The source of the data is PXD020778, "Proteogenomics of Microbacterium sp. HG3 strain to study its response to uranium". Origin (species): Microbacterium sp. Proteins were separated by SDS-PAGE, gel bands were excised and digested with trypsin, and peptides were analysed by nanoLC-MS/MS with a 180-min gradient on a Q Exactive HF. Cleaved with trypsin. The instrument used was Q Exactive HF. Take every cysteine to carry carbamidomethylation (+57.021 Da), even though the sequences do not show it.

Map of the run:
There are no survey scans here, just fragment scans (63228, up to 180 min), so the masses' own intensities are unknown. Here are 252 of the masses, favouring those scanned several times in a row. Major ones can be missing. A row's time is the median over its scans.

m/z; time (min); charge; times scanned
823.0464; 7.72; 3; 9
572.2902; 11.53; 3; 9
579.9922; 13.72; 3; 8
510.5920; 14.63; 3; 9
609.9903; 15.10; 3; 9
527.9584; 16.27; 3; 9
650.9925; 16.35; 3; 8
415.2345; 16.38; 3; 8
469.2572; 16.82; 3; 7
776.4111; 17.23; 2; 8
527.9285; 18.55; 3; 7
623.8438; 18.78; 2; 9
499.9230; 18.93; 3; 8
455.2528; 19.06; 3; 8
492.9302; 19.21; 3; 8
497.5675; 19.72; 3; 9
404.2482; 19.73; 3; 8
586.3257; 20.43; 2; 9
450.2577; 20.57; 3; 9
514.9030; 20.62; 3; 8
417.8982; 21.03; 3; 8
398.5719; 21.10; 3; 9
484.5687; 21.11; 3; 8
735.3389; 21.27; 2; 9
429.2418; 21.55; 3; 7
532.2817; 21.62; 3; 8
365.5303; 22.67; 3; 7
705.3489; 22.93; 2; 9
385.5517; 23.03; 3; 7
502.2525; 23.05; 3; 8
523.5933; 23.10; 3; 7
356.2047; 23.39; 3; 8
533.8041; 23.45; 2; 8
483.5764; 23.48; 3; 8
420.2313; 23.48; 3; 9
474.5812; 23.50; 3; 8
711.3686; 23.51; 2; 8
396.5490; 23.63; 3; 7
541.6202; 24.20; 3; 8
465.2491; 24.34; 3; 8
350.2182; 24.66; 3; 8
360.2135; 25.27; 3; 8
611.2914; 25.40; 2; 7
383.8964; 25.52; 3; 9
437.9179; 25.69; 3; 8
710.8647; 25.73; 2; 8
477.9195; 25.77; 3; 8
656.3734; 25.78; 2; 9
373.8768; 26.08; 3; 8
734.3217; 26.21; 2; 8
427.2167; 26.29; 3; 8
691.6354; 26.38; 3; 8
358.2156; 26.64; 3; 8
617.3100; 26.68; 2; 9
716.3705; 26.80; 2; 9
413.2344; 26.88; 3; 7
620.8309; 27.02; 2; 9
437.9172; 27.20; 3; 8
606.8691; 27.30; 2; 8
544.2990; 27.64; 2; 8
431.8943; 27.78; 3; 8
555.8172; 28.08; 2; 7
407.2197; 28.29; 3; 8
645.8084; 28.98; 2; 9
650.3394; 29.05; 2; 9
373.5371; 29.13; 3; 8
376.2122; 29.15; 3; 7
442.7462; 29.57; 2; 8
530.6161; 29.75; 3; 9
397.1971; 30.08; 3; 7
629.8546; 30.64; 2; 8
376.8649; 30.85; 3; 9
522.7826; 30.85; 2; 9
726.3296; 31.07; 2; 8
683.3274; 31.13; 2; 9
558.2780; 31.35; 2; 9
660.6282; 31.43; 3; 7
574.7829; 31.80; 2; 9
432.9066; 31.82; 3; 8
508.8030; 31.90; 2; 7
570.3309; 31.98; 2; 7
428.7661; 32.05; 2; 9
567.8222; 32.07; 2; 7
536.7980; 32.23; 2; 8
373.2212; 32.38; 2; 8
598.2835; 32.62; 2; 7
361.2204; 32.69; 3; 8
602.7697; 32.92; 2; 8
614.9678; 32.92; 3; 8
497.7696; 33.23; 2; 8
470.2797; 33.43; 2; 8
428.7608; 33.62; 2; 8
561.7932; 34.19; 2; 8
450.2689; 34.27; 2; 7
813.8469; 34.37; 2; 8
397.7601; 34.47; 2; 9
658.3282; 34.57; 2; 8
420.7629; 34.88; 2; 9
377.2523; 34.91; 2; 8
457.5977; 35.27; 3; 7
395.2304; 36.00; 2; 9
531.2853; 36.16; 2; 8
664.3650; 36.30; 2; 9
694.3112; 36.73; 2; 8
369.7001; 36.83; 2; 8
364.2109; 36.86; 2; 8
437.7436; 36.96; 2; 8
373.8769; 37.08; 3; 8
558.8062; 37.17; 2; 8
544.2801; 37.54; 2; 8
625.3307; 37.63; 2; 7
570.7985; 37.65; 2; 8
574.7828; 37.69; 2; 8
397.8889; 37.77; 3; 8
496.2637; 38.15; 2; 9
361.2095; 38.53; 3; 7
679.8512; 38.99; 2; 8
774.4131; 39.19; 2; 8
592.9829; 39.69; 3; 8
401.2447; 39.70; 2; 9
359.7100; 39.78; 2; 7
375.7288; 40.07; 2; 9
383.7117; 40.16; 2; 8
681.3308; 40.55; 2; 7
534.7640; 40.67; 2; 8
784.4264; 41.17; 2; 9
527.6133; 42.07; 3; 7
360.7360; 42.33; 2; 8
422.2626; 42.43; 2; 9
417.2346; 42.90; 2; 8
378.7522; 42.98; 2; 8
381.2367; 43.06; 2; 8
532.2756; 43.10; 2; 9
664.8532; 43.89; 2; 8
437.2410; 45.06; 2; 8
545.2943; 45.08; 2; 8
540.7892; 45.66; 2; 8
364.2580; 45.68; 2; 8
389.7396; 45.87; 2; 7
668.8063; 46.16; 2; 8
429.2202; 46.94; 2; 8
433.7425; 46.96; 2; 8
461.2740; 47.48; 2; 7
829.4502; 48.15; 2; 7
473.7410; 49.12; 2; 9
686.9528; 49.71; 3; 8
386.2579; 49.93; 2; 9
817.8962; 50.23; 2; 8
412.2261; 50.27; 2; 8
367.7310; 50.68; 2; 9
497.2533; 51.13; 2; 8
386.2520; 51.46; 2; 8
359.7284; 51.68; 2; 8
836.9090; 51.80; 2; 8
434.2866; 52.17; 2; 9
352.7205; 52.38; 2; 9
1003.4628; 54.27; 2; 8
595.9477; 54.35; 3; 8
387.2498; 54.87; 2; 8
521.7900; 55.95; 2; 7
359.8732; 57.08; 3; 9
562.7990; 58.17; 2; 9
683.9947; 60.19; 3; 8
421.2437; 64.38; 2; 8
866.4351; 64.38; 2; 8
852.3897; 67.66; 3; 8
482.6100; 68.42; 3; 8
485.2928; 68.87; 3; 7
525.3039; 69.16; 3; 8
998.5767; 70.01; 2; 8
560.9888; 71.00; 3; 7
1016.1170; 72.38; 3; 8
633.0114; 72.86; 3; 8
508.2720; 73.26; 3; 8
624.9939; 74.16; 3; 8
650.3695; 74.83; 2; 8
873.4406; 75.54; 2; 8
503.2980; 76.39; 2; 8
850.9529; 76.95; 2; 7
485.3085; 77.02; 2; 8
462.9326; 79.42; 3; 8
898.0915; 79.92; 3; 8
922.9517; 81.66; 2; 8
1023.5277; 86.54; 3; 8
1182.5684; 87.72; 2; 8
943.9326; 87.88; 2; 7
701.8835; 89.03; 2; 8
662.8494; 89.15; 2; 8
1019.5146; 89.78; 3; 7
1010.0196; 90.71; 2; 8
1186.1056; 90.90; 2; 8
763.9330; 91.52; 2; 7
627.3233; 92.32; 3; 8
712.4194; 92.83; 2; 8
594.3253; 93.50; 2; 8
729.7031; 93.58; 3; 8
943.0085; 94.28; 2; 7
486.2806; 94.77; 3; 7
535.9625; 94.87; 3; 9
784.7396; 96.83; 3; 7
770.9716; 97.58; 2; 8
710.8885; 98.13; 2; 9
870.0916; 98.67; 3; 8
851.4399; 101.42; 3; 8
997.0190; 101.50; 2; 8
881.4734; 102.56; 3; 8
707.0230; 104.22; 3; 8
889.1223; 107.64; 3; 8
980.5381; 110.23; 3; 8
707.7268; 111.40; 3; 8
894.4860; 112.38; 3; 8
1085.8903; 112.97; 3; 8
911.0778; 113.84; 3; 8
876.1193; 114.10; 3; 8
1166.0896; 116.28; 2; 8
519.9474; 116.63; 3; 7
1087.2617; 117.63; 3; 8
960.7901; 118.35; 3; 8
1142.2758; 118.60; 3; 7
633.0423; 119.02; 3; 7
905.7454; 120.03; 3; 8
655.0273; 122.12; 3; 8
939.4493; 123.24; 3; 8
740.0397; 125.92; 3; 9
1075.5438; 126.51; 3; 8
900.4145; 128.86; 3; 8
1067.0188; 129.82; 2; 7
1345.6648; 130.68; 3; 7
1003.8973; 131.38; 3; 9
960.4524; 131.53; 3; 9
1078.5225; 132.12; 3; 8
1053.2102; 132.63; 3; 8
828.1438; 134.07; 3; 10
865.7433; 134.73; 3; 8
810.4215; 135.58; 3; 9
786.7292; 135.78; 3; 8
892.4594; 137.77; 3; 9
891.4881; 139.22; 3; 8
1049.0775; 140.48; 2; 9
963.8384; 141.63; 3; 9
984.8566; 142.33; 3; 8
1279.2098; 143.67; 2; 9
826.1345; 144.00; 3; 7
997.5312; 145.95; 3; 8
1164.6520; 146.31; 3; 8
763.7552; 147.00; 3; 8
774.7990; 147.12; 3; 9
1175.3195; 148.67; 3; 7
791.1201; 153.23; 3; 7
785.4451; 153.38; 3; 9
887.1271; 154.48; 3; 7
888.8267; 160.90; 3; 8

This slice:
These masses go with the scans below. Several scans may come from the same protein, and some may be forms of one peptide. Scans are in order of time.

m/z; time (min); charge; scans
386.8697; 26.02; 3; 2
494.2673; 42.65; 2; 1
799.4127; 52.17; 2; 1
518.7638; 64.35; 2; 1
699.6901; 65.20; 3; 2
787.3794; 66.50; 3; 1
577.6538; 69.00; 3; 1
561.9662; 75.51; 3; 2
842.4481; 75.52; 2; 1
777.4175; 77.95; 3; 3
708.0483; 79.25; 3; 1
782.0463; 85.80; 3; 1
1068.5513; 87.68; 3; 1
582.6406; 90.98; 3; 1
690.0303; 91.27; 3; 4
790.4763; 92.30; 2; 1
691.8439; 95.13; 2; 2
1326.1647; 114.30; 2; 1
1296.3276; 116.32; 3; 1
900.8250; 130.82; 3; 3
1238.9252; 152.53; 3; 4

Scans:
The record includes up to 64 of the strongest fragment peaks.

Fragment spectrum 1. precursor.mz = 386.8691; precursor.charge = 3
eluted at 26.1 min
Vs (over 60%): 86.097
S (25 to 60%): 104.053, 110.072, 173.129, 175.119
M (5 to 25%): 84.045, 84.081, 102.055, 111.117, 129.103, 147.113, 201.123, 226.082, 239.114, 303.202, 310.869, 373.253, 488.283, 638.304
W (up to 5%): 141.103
Marked peaks:
* 175.119 = y1 +R
* 373.253 = y3 +VV
* 488.283 = y4 +D
* 239.114 = b2 +TH
* 173.129 = internal LS-CO
* 201.123 = internal LS
* 86.097 = immonium L/I
* 104.053 = immonium M
* 110.072 = immonium H
Best hit: THTLSMDVVR, fairly confident, 90%

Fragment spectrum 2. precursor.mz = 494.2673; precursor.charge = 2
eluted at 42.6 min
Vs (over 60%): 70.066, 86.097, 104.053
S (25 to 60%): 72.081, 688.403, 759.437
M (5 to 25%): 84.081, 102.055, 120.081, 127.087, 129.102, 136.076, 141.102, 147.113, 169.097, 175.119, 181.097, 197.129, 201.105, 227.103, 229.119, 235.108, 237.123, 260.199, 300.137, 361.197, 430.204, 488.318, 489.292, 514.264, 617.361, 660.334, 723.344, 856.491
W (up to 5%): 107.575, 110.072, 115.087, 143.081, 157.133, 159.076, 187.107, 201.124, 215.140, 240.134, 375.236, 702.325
Marked peaks:
* 175.119 = y1 +R
* 375.236 = y3 +SL
* 488.318 = y4 +I
* 617.361 = y5 +E
* 688.403 = y6 +A
* 759.437 = y7 +A
* 856.491 = y8 +P
* 300.137 = b3 +MPA
* 201.105 = a2
* 115.087 = internal AA-CO
* 141.102 = internal PA-CO
* 143.081 = internal AA
* 169.097 = internal PA
* 201.124 = internal IS
* 240.134 = internal PAA
* 70.066 = immonium P
* 86.097 = immonium L/I
* 102.055 = immonium E
* 104.053 = immonium M
Best hit: MPAAEISLR, confident, 99%
Source protein: TetR/AcrR family transcriptional regulator (PWF71_15330, A0AAJ5VAG2, Microbacterium maritypicum)

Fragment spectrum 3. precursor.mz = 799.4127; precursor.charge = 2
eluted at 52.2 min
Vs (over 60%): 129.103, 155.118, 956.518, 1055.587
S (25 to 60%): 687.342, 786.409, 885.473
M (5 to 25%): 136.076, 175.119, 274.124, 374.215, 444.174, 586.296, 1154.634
Marked peaks:
* 175.119 = y1 +R
* 374.215 = y3 +QA
* 586.296 = y5 +PD
* 687.342 = y6 +T
* 786.409 = y7 +V
* 885.473 = y8 +V
* 956.518 = y9 +A
* 1055.587 = y10 +V
* 444.174 = b5
Best hit: GADAEVVAVVTPDQAR, confident, 99%

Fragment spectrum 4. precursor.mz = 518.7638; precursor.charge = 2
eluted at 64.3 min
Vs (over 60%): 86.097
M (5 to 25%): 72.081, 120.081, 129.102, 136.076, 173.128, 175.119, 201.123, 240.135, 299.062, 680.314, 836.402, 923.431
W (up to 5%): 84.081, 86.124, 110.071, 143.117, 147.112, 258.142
Marked peaks:
* 175.119 = y1 +R
* 680.314 = y5
* 836.402 = y7 +GV
* 923.431 = y8 +S
* 201.123 = b2 +IS
* 258.142 = b3 +G
* 240.135 = b3-H2O
* 173.128 = a2
* 72.081 = immonium V
* 86.097 = immonium L/I
* 120.081 = immonium F
Best hit: ISGVGWFDR, confident, 99%

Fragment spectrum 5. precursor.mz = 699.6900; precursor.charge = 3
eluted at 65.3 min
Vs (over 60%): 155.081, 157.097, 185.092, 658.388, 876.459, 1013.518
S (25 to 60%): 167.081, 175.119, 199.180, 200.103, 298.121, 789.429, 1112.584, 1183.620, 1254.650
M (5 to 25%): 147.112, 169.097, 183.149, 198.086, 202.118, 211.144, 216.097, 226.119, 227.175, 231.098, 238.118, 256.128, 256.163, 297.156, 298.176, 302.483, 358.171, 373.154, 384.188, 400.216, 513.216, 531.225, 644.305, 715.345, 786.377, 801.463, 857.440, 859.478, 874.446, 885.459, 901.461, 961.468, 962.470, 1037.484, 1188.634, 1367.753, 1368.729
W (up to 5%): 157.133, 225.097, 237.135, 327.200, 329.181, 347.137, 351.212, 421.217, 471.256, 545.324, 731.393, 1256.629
Marked peaks:
* 175.119 = y1 +R
* 658.388 = y6
* 789.429 = y7 +M
* 876.459 = y8 +S
* 1013.518 = y9 +H
* 1112.584 = y10 +V
* 1183.620 = y11 +A
* 1254.650 = y12 +A
* 1367.753 = y13 +I
* 857.440 = y17 2+
* 200.103 = b3 +GAA
* 297.156 = b4 +P
* 384.188 = b5 +S
* 157.097 = internal PS-CO
* 167.081 = internal PS-H2O
* 169.097 = internal AP
* 185.092 = internal PS
* 198.086 = internal GSA-H2O
* 216.097 = internal GSA
* 225.097 = internal HS
* 237.135 = internal VH
* 238.118 = internal APS-H2O
* 256.128 = internal APS
* 327.200 = internal AIAA
* 329.181 = internal GSAI
* 347.137 = internal MGSA
* 373.154 = internal PSMG
* 531.225 = internal PSMGSA
Best hit: GAAPSMGSAIAAVHSMPTSVVR, confident, 99%

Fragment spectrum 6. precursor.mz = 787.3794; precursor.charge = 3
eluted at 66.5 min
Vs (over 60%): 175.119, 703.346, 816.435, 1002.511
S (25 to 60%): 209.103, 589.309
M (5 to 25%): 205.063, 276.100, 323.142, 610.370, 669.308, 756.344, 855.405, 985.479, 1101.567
Marked peaks:
* 175.119 = y1 +R
* 589.309 = y5
* 703.346 = y6 +N
* 816.435 = y7 +L
* 1002.511 = y8 +W
* 1101.567 = y9 +V
* 209.103 = b2 +AH
* 323.142 = b3 +N
* 669.308 = b6 +FAQ
* 756.344 = b7 +S
* 855.405 = b8 +V
* 985.479 = y8-NH3
* 205.063 = internal GM[Oxidation]
* 276.100 = internal AGM[Oxidation]
Best hit: AHNFAQSVEAGM[Oxidation]VWLNSNNVR, confident, 99%
Source protein: 5-carboxymethyl-2-hydroxymuconate semialdehyde dehydrogenase (hpaE, A0AAJ6ASF2, Microbacterium maritypicum)

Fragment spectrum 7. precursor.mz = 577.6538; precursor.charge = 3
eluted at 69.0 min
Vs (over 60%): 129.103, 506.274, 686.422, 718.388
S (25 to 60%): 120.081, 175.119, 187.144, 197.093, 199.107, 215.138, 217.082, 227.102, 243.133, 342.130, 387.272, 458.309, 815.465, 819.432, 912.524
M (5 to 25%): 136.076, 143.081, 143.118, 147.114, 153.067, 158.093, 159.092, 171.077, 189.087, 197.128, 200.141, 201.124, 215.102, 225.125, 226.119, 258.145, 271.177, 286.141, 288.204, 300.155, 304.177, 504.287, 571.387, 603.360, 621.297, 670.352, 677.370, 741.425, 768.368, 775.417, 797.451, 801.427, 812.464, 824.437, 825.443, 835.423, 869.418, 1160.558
Marked peaks:
* 175.119 = y1 +R
* 288.204 = y2 +I
* 387.272 = y3 +V
* 458.309 = y4 +A
* 571.387 = y5 +L
* 686.422 = y6 +D
* 815.465 = y7 +E
* 912.524 = y8 +P
* 304.177 = b2 +FR
* 504.287 = b4 +VT
* 603.360 = b5 +V
* 718.388 = b6 +D
* 819.432 = b7 +T
* 1160.558 = b10 +PED
* 158.093 = y1-NH3
* 271.177 = y2-NH3
* 797.451 = y7-H2O
* 801.427 = b7-H2O
* 189.087 = internal DT-CO
* 199.107 = internal TP
* 201.124 = internal VT
* 215.102 = internal VD
* 217.082 = internal DT
* 227.102 = internal PE
* 300.155 = internal DLA
* 342.130 = internal PED
* 120.081 = immonium F
Best hit: FRVTVDTPEDLAVIR, confident, 99%

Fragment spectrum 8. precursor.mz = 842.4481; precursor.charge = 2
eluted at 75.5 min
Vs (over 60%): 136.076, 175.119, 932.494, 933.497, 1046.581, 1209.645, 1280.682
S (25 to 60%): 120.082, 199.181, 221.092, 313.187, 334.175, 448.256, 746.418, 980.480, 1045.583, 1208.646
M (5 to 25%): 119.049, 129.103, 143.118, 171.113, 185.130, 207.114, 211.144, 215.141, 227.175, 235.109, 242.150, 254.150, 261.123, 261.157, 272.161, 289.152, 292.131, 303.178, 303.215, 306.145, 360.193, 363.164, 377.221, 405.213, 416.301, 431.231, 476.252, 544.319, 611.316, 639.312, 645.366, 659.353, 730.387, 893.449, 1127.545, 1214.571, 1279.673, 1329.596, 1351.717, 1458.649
Marked peaks:
* 175.119 = y1 +R
* 303.215 = y2 +K
* 416.301 = y3 +L
* 645.366 = y5 +ND
* 746.418 = y6 +T
* 932.494 = y7 +W
* 1045.583 = y8 +I
* 1208.646 = y9 +Y
* 1279.673 = y10 +A
* 221.092 = b2 +YG
* 334.175 = b3 +L
* 405.213 = b4 +A
* 476.252 = b5 +A
* 639.312 = b6 +Y
* 377.221 = a4
* 448.256 = a5
* 611.316 = a6
* 242.150 = internal GLA
* 306.145 = internal AAY
* 313.187 = internal GLAA
* 136.076 = immonium Y
Best hit: YGLAAYIWTNDLKR, confident, 99%
Source protein: 5-carboxymethyl-2-hydroxymuconate semialdehyde dehydrogenase (hpaE, A0AAJ6ASF2, Microbacterium maritypicum)

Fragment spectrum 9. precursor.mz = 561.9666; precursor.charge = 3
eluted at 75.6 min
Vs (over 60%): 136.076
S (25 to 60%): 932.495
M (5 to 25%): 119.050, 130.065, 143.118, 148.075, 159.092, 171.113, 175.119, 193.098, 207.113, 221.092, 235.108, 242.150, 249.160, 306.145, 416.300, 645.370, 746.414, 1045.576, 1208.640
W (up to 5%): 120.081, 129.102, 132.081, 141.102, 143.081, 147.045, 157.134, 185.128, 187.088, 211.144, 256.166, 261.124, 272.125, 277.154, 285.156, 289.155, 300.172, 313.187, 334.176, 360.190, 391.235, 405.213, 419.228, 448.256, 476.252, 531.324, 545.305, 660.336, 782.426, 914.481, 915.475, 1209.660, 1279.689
Same neutral mass as scan 8, in a different charge state and at about the same time. Shared peaks include scan 8's y1, y3, y5, y6, y7, y8, y9 and y10.
Marked peaks:
* 175.119 = y1 +R
* 416.300 = y3 +LK
* 531.324 = y4 +D
* 645.370 = y5 +N
* 746.414 = y6 +T
* 932.495 = y7 +W
* 1045.576 = y8 +I
* 1208.640 = y9 +Y
* 1279.689 = y10 +A
* 221.092 = b2 +YG
* 334.176 = b3 +L
* 405.213 = b4 +A
* 476.252 = b5 +A
* 914.481 = y7-H2O
* 915.475 = y7-NH3
* 193.098 = a2
* 448.256 = a5
* 143.081 = internal AA
* 143.118 = internal GL-CO
* 157.134 = internal LA-CO
* 171.113 = internal GL
* 185.128 = internal LA
* 207.113 = internal AY-CO
* 235.108 = internal AY
* 242.150 = internal GLA
* 249.160 = internal YI-CO
* 256.166 = internal LAA
* 277.154 = internal YI
* 300.172 = internal IW
* 306.145 = internal AAY
* 313.187 = internal GLAA
* 419.228 = internal LAAY
* 136.076 = immonium Y
* 159.092 = immonium W
Best hit: YGLAAYIWTNDLKR, confident, 99%
Source protein: 5-carboxymethyl-2-hydroxymuconate semialdehyde dehydrogenase (hpaE, A0AAJ6ASF2, Microbacterium maritypicum)

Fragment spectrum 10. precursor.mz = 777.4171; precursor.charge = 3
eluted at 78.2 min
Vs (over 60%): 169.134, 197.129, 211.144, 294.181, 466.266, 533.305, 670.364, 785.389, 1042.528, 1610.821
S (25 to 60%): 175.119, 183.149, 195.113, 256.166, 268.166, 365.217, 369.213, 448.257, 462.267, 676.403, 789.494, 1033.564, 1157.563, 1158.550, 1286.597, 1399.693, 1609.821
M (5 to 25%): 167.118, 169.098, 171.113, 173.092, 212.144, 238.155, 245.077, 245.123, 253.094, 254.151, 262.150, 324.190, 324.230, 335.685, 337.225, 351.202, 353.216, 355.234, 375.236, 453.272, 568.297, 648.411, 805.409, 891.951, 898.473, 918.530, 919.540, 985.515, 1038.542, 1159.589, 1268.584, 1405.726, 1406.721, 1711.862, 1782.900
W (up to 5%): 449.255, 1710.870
Marked peaks: none made
Best hit: not identified

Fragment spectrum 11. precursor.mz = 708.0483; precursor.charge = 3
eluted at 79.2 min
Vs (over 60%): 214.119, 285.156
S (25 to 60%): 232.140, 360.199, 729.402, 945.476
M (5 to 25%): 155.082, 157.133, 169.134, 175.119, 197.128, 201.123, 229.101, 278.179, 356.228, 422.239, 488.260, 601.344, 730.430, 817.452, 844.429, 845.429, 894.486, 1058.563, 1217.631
Marked peaks:
* 175.119 = y1 +R
* 232.140 = y2 +G
* 360.199 = y4 +GA
* 488.260 = y5 +Q
* 601.344 = y6 +L
* 729.402 = y7 +Q
* 844.429 = y8 +D
* 945.476 = y9 +T
* 1058.563 = y10 +I
* 214.119 = b2 +VN
* 285.156 = b3 +A
* 817.452 = b9-H2O
* 155.082 = internal PG
* 169.134 = internal PV-CO
* 197.128 = internal PV
* 201.123 = internal VT
* 422.239 = internal PGPVA
Best hit: VNAVTPGPVASAITDQLQGAGR, confident, 99%
Source protein: SDR family oxidoreductase (F6W70_15885, A0AAD3ZXL1, Microbacterium maritypicum)

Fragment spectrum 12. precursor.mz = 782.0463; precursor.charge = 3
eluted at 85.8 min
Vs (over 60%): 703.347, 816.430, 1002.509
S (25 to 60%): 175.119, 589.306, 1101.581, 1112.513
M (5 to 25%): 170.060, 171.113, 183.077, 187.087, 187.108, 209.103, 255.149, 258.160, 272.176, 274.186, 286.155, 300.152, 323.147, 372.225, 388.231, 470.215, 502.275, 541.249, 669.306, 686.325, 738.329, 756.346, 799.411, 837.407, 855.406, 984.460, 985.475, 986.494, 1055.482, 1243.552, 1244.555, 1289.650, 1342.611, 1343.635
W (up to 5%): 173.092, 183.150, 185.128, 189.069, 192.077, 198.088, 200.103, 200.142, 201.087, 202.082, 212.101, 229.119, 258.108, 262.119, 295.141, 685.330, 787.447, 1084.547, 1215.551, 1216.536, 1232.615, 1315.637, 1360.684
Compared with scan 6, this peptide measures about 16.00 Da lighter. Shared peaks include that scan's b7, b8, y1, y5, y6, y7, y8 and y9.
Marked peaks:
* 175.119 = y1 +R
* 274.186 = y2 +V
* 388.231 = y3 +N
* 502.275 = y4 +N
* 589.306 = y5 +S
* 703.347 = y6 +N
* 816.430 = y7 +L
* 1002.509 = y8 +W
* 1101.581 = y9 +V
* 1232.615 = y10 +M
* 1289.650 = y11 +G
* 1360.684 = y12 +A
* 209.103 = b2 +AH
* 323.147 = b3 +N
* 470.215 = b4 +F
* 541.249 = b5 +A
* 669.306 = b6 +Q
* 756.346 = b7 +S
* 855.406 = b8 +V
* 984.460 = b9 +E
* 1055.482 = b10 +A
* 1112.513 = b11 +G
* 1243.552 = b12 +M
* 1342.611 = b13 +V
* 286.155 = y5-H2O 2+
* 685.330 = y6-H2O
* 686.325 = y6-NH3
* 799.411 = y7-NH3
* 985.475 = y8-NH3
* 1084.547 = y9-NH3
* 1343.635 = y12-NH3
* 262.119 = b5-H2O 2+
* 738.329 = b7-H2O
* 837.407 = b8-H2O
* 1215.551 = a12
* 173.092 = internal EA-CO
* 183.077 = internal EA-H2O
* 187.108 = internal SV
* 189.069 = internal GM
* 200.103 = internal AQ
* 201.087 = internal EA
* 202.082 = internal NS
* 229.119 = internal VE
* 258.108 = internal EAG
* 1244.555 = b12 M+1
Best hit: AHNFAQSVEAGMVWLNSNNVR, confident, 99%
Source protein: 5-carboxymethyl-2-hydroxymuconate semialdehyde dehydrogenase (hpaE, A0AAJ6ASF2, Microbacterium maritypicum)

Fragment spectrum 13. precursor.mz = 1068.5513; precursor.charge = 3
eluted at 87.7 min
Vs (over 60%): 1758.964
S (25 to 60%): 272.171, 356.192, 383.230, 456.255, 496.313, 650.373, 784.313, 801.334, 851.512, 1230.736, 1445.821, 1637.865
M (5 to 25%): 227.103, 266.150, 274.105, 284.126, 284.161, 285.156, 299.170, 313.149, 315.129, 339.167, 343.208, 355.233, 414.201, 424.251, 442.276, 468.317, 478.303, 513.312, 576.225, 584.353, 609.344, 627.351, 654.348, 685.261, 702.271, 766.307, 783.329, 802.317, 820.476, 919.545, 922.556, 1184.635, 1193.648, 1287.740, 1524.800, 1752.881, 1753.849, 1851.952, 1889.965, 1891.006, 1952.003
Marked peaks:
* 272.171 = y2 +PR
* 343.208 = y3 +A
* 442.276 = y4 +V
* 513.312 = y5 +A
* 650.373 = y6 +H
* 820.476 = y8 +AV
* 919.545 = y9 +V
* 1230.736 = y12 +PTI
* 1287.740 = y13 +G
* 1445.821 = y15 +GT
* 274.105 = b3 +DGT
* 576.225 = b6 +SNT
* 1184.635 = y24-NH3 2+
* 702.271 = b8-H2O
* 801.334 = b9-H2O
* 802.317 = b9-NH3
* 266.150 = internal SVP-H2O
* 284.161 = internal SVP
* 313.149 = internal GTGP
* 383.230 = internal VPSV
* 496.313 = internal PSVVL
* 627.351 = internal PSVVLM
Best hit: DGTSNTGSVPSVVLMPTDGTGPTIVAVHAVAPR, fairly confident, 90%

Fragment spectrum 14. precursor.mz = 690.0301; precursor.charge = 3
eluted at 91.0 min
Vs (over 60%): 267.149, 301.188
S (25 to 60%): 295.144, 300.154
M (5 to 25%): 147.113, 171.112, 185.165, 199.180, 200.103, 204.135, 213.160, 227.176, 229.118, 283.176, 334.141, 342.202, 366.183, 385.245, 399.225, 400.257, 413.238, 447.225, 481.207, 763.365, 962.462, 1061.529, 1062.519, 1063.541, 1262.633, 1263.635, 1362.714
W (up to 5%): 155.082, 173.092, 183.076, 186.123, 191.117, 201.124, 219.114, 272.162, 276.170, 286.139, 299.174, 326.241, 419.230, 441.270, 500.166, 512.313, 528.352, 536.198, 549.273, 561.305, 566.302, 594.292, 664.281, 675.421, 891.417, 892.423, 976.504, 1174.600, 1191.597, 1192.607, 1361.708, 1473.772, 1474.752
Marked peaks:
* 147.113 = y1 +K
* 204.135 = y2 +G
* 301.188 = y3 +P
* 400.257 = y4 +V
* 528.352 = y5 +K
* 675.421 = y6 +F
* 976.504 = y9 +DDA
* 1063.541 = y10 +S
* 1191.597 = y11 +Q
* 1262.633 = y12 +A
* 1361.708 = y13 +V
* 295.144 = b2 +FF
* 366.183 = b3 +A
* 481.207 = b4 +D
* 594.292 = b5 +L
* 186.123 = y2-H2O
* 283.176 = y3-H2O
* 267.149 = a2
* 566.302 = a5
* 155.082 = internal PG
* 171.112 = internal VA
* 185.165 = internal IV-CO
* 191.117 = internal FA-CO
* 199.180 = internal LI-CO
* 200.103 = internal AQ
* 201.124 = internal DL-CO
* 213.160 = internal IV
* 219.114 = internal FA
* 227.176 = internal LI
* 229.118 = internal DL
* 276.170 = internal FK
* 299.174 = internal VAQ
* 300.154 = internal ADL
* 326.241 = internal LIV
* 334.141 = internal FAD
* 342.202 = internal DLI
* 413.238 = internal ADLI
* 441.270 = internal DLIV
* 447.225 = internal FADL
* 1263.635 = y12 M+1
Best hit: FFADLIVAQSDDAFKVPGK, confident, 99%
Source protein: 5-carboxymethyl-2-hydroxymuconate semialdehyde dehydrogenase (hpaE, A0AAJ6ASF2, Microbacterium maritypicum)

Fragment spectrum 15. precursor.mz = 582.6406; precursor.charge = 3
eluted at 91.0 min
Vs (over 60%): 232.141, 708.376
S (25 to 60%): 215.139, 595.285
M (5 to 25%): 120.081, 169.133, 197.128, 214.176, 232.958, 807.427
Marked peaks:
* 232.141 = y2 +GR
* 595.285 = y5 +TFD
* 708.376 = y6 +I
* 807.427 = y7 +V
* 215.139 = a2
* 169.133 = internal PV-CO
* 197.128 = internal PV
* 120.081 = immonium F
Best hit: ELASVIDNPVITFDGR, fairly confident, 90%

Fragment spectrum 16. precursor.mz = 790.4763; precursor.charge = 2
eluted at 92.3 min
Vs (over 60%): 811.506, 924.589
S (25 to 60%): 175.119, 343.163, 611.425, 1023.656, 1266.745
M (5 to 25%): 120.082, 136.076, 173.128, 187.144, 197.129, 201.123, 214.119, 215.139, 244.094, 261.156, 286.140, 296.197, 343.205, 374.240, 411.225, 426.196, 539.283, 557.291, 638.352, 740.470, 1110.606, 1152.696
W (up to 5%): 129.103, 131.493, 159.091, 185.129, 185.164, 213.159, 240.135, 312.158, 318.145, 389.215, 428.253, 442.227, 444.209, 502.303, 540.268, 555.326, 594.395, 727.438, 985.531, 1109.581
Marked peaks:
* 175.119 = y1 +R
* 611.425 = y5
* 740.470 = y6 +E
* 811.506 = y7 +A
* 924.589 = y8 +I
* 1023.656 = y9 +V
* 1152.696 = y10 +E
* 1266.745 = y11 +N
* 215.139 = b2 +LT
* 428.253 = b4 +VN
* 557.291 = b5 +E
* 594.395 = y5-NH3
* 197.129 = b2-H2O
* 296.197 = b3-H2O
* 411.225 = b4-NH3
* 539.283 = b5-H2O
* 540.268 = b5-NH3
* 638.352 = b6-H2O
* 187.144 = a2
* 173.128 = internal TV-CO
* 185.129 = internal IA
* 185.164 = internal VI-CO
* 201.123 = internal TV
* 213.159 = internal VI
* 214.119 = internal VN
* 244.094 = internal NE
* 343.163 = internal VNE
* 444.209 = internal TVNE
Best hit: LTVNEVIAEPILIR, confident, 99%
Source protein: ATP-binding cassette domain-containing protein (NMQ05_07975, A0ACD4BA43, Microbacterium maritypicum)

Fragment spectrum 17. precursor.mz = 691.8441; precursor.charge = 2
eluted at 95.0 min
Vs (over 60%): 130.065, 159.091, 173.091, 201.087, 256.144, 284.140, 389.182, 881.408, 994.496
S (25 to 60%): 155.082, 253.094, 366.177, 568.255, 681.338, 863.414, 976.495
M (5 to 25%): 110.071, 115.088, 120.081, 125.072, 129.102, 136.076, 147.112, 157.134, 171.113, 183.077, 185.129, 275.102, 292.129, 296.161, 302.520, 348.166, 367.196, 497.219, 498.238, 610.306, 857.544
Marked peaks:
* 292.129 = y2 +WS
* 389.182 = y3 +P
* 201.087 = b2 +EA
* 994.496 = b9
* 183.077 = b2-H2O
* 296.161 = b3-H2O
* 367.196 = b4-H2O
* 498.238 = b5-H2O
* 863.414 = b8-H2O
* 976.495 = b9-H2O
* 173.091 = a2
* 157.134 = internal AL-CO
* 185.129 = internal AL
* 253.094 = internal HD
* 256.144 = internal PW-CO
* 284.140 = internal PW
* 366.177 = internal IHD
* 497.219 = internal MIHD
* 110.071 = immonium H
* 159.091 = immonium W
Best hit: EALAMIHDLPWS, fairly confident, 90%

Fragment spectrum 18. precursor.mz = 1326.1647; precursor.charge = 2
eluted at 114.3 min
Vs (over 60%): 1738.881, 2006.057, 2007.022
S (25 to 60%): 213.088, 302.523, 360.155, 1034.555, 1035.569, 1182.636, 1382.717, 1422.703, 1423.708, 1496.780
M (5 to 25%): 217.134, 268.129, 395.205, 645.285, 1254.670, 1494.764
Marked peaks:
* 2007.022 = y17
* 645.285 = b6
* 1494.764 = b14
Best hit: DADLTEPDGRIVLVRHGETEWSR, doubtful, 25% / DADLTEPDGRLVLVRHGETEWSR, doubtful, 25% / none of these, tentative, 50%
Source protein: Phosphoglycerate mutase (RSA3_03840, A0A147FAK3, Microbacterium testaceum), if the peptide is right

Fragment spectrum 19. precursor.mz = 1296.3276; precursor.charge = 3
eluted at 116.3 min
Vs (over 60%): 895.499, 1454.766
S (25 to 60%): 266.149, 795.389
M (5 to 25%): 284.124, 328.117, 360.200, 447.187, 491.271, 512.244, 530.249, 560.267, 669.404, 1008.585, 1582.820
Marked peaks:
* 360.200 = y3 +GQR
* 669.404 = y6 +PLV
* 895.499 = y8 +PE
* 1008.585 = y9 +L
* 1454.766 = y13
* 1582.820 = y14 +Q
* 530.249 = b5
* 795.389 = b8 +PPA
* 266.149 = internal PPA
* 284.124 = internal PGE
* 447.187 = internal PGEY
Best hit: AIETDPPAPGATEQVQQLEDVLQPGEYLPEPLVGQR isolated at M+2, tentative, 55% / none of these, tentative, 45%

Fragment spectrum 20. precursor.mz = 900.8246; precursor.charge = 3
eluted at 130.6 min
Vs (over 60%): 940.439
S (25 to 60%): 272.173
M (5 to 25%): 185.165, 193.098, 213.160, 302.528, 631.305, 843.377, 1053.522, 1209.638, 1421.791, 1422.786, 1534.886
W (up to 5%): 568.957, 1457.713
Marked peaks:
* 272.173 = y2 +PR
* 631.305 = y5 +ETE
* 843.377 = y7 +PD
* 940.439 = y8 +P
* 1053.522 = y9 +L
* 213.160 = b2 +VL
* 1421.791 = b14
* 1534.886 = b15 +L
* 185.165 = a2
Best hit: VLLGDLAFLHDVGALLLPPDETEPR, fairly confident, 90%
Source protein: 2-succinyl-5-enolpyruvyl-6-hydroxy-3-cyclohexene-1-carboxylate synthase (menD, A0AAD4A0A1, Microbacterium maritypicum)

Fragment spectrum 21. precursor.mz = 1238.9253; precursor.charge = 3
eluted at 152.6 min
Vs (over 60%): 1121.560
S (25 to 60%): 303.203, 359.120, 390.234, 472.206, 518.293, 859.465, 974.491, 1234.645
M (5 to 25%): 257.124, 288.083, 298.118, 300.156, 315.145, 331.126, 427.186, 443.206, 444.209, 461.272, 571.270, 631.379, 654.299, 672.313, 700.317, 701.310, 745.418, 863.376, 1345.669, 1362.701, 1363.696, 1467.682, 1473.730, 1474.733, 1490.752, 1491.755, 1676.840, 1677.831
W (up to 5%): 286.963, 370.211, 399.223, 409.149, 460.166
Marked peaks:
* 303.203 = y3 +GVK
* 390.234 = y4 +S
* 461.272 = y5 +A
* 518.293 = y6 +G
* 631.379 = y7 +L
* 745.418 = y8 +N
* 859.465 = y9 +N
* 974.491 = y10 +D
* 1121.560 = y11 +F
* 1234.645 = y12 +I
* 1362.701 = y13 +Q
* 1490.752 = y14 +Q
* 1676.840 = y15 +W
* 288.083 = b3 +GDD
* 359.120 = b4 +A
* 472.206 = b5 +L
* 571.270 = b6 +V
* 700.317 = b7 +E
* 863.376 = b8 +Y
* 1345.669 = y13-NH3
* 1473.730 = y14-NH3
* 331.126 = a4
* 444.209 = a5
* 257.124 = internal QQ
* 300.156 = internal DAL
* 315.145 = internal WQ
* 370.211 = internal QQI
* 399.223 = internal DALV
* 443.206 = internal WQQ
* 1363.696 = y13 M+1
* 1474.733 = y14-NH3 M+1
* 1491.755 = y14 M+1
* 1677.831 = y15 M+1
Best hit: GDDALVEYFNTQLTDGGEIWQQIFDNNLGASGVK, confident, 99%

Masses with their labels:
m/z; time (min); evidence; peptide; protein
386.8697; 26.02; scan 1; THTLSMDVVR; -
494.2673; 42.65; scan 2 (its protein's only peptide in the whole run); MPAAEISLR; TetR/AcrR family transcriptional regulator (A0AAJ5VAG2) (rests on one peptide)
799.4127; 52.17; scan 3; GADAEVVAVVTPDQAR; -
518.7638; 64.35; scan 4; ISGVGWFDR; -
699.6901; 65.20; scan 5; GAAPSMGSAIAAVHSMPTSVVR; -
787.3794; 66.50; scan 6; AHNFAQSVEAGM[Oxidation]VWLNSNNVR; hpaE
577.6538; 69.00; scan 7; FRVTVDTPEDLAVIR; -
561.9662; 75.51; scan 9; YGLAAYIWTNDLKR; hpaE
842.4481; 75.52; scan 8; YGLAAYIWTNDLKR; hpaE
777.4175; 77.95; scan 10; unassigned; -
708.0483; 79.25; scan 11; VNAVTPGPVASAITDQLQGAGR; SDR family oxidoreductase (A0AAD3ZXL1)
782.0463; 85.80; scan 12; AHNFAQSVEAGMVWLNSNNVR; hpaE
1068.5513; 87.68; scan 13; DGTSNTGSVPSVVLMPTDGTGPTIVAVHAVAPR; -
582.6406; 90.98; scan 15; ELASVIDNPVITFDGR; -
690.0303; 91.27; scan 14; FFADLIVAQSDDAFKVPGK; hpaE
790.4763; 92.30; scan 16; LTVNEVIAEPILIR; ATP-binding cassette domain-containing protein (A0ACD4BA43)
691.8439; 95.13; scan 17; EALAMIHDLPWS; -
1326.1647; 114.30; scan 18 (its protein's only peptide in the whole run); DADLTEPDGRIVLVRHGETEWSR (only a guess); Phosphoglycerate mutase (A0A147FAK3), if the peptide is right (rests on one peptide)
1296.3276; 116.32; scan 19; AIETDPPAPGATEQVQQLEDVLQPGEYLPEPLVGQR isolated at M+2 (uncertain); -
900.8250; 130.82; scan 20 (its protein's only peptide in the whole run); VLLGDLAFLHDVGALLLPPDETEPR; menD (rests on one peptide)
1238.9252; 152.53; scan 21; GDDALVEYFNTQLTDGGEIWQQIFDNNLGASGVK; -

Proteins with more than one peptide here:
- Scans 6, 8, 9, 12 and 14: 3 peptides of 5-carboxymethyl-2-hydroxymuconate semialdehyde dehydrogenase (hpaE, A0AAJ6ASF2, Microbacterium maritypicum). These scans cover residues 123-141 and 417-451 of its 499 residues.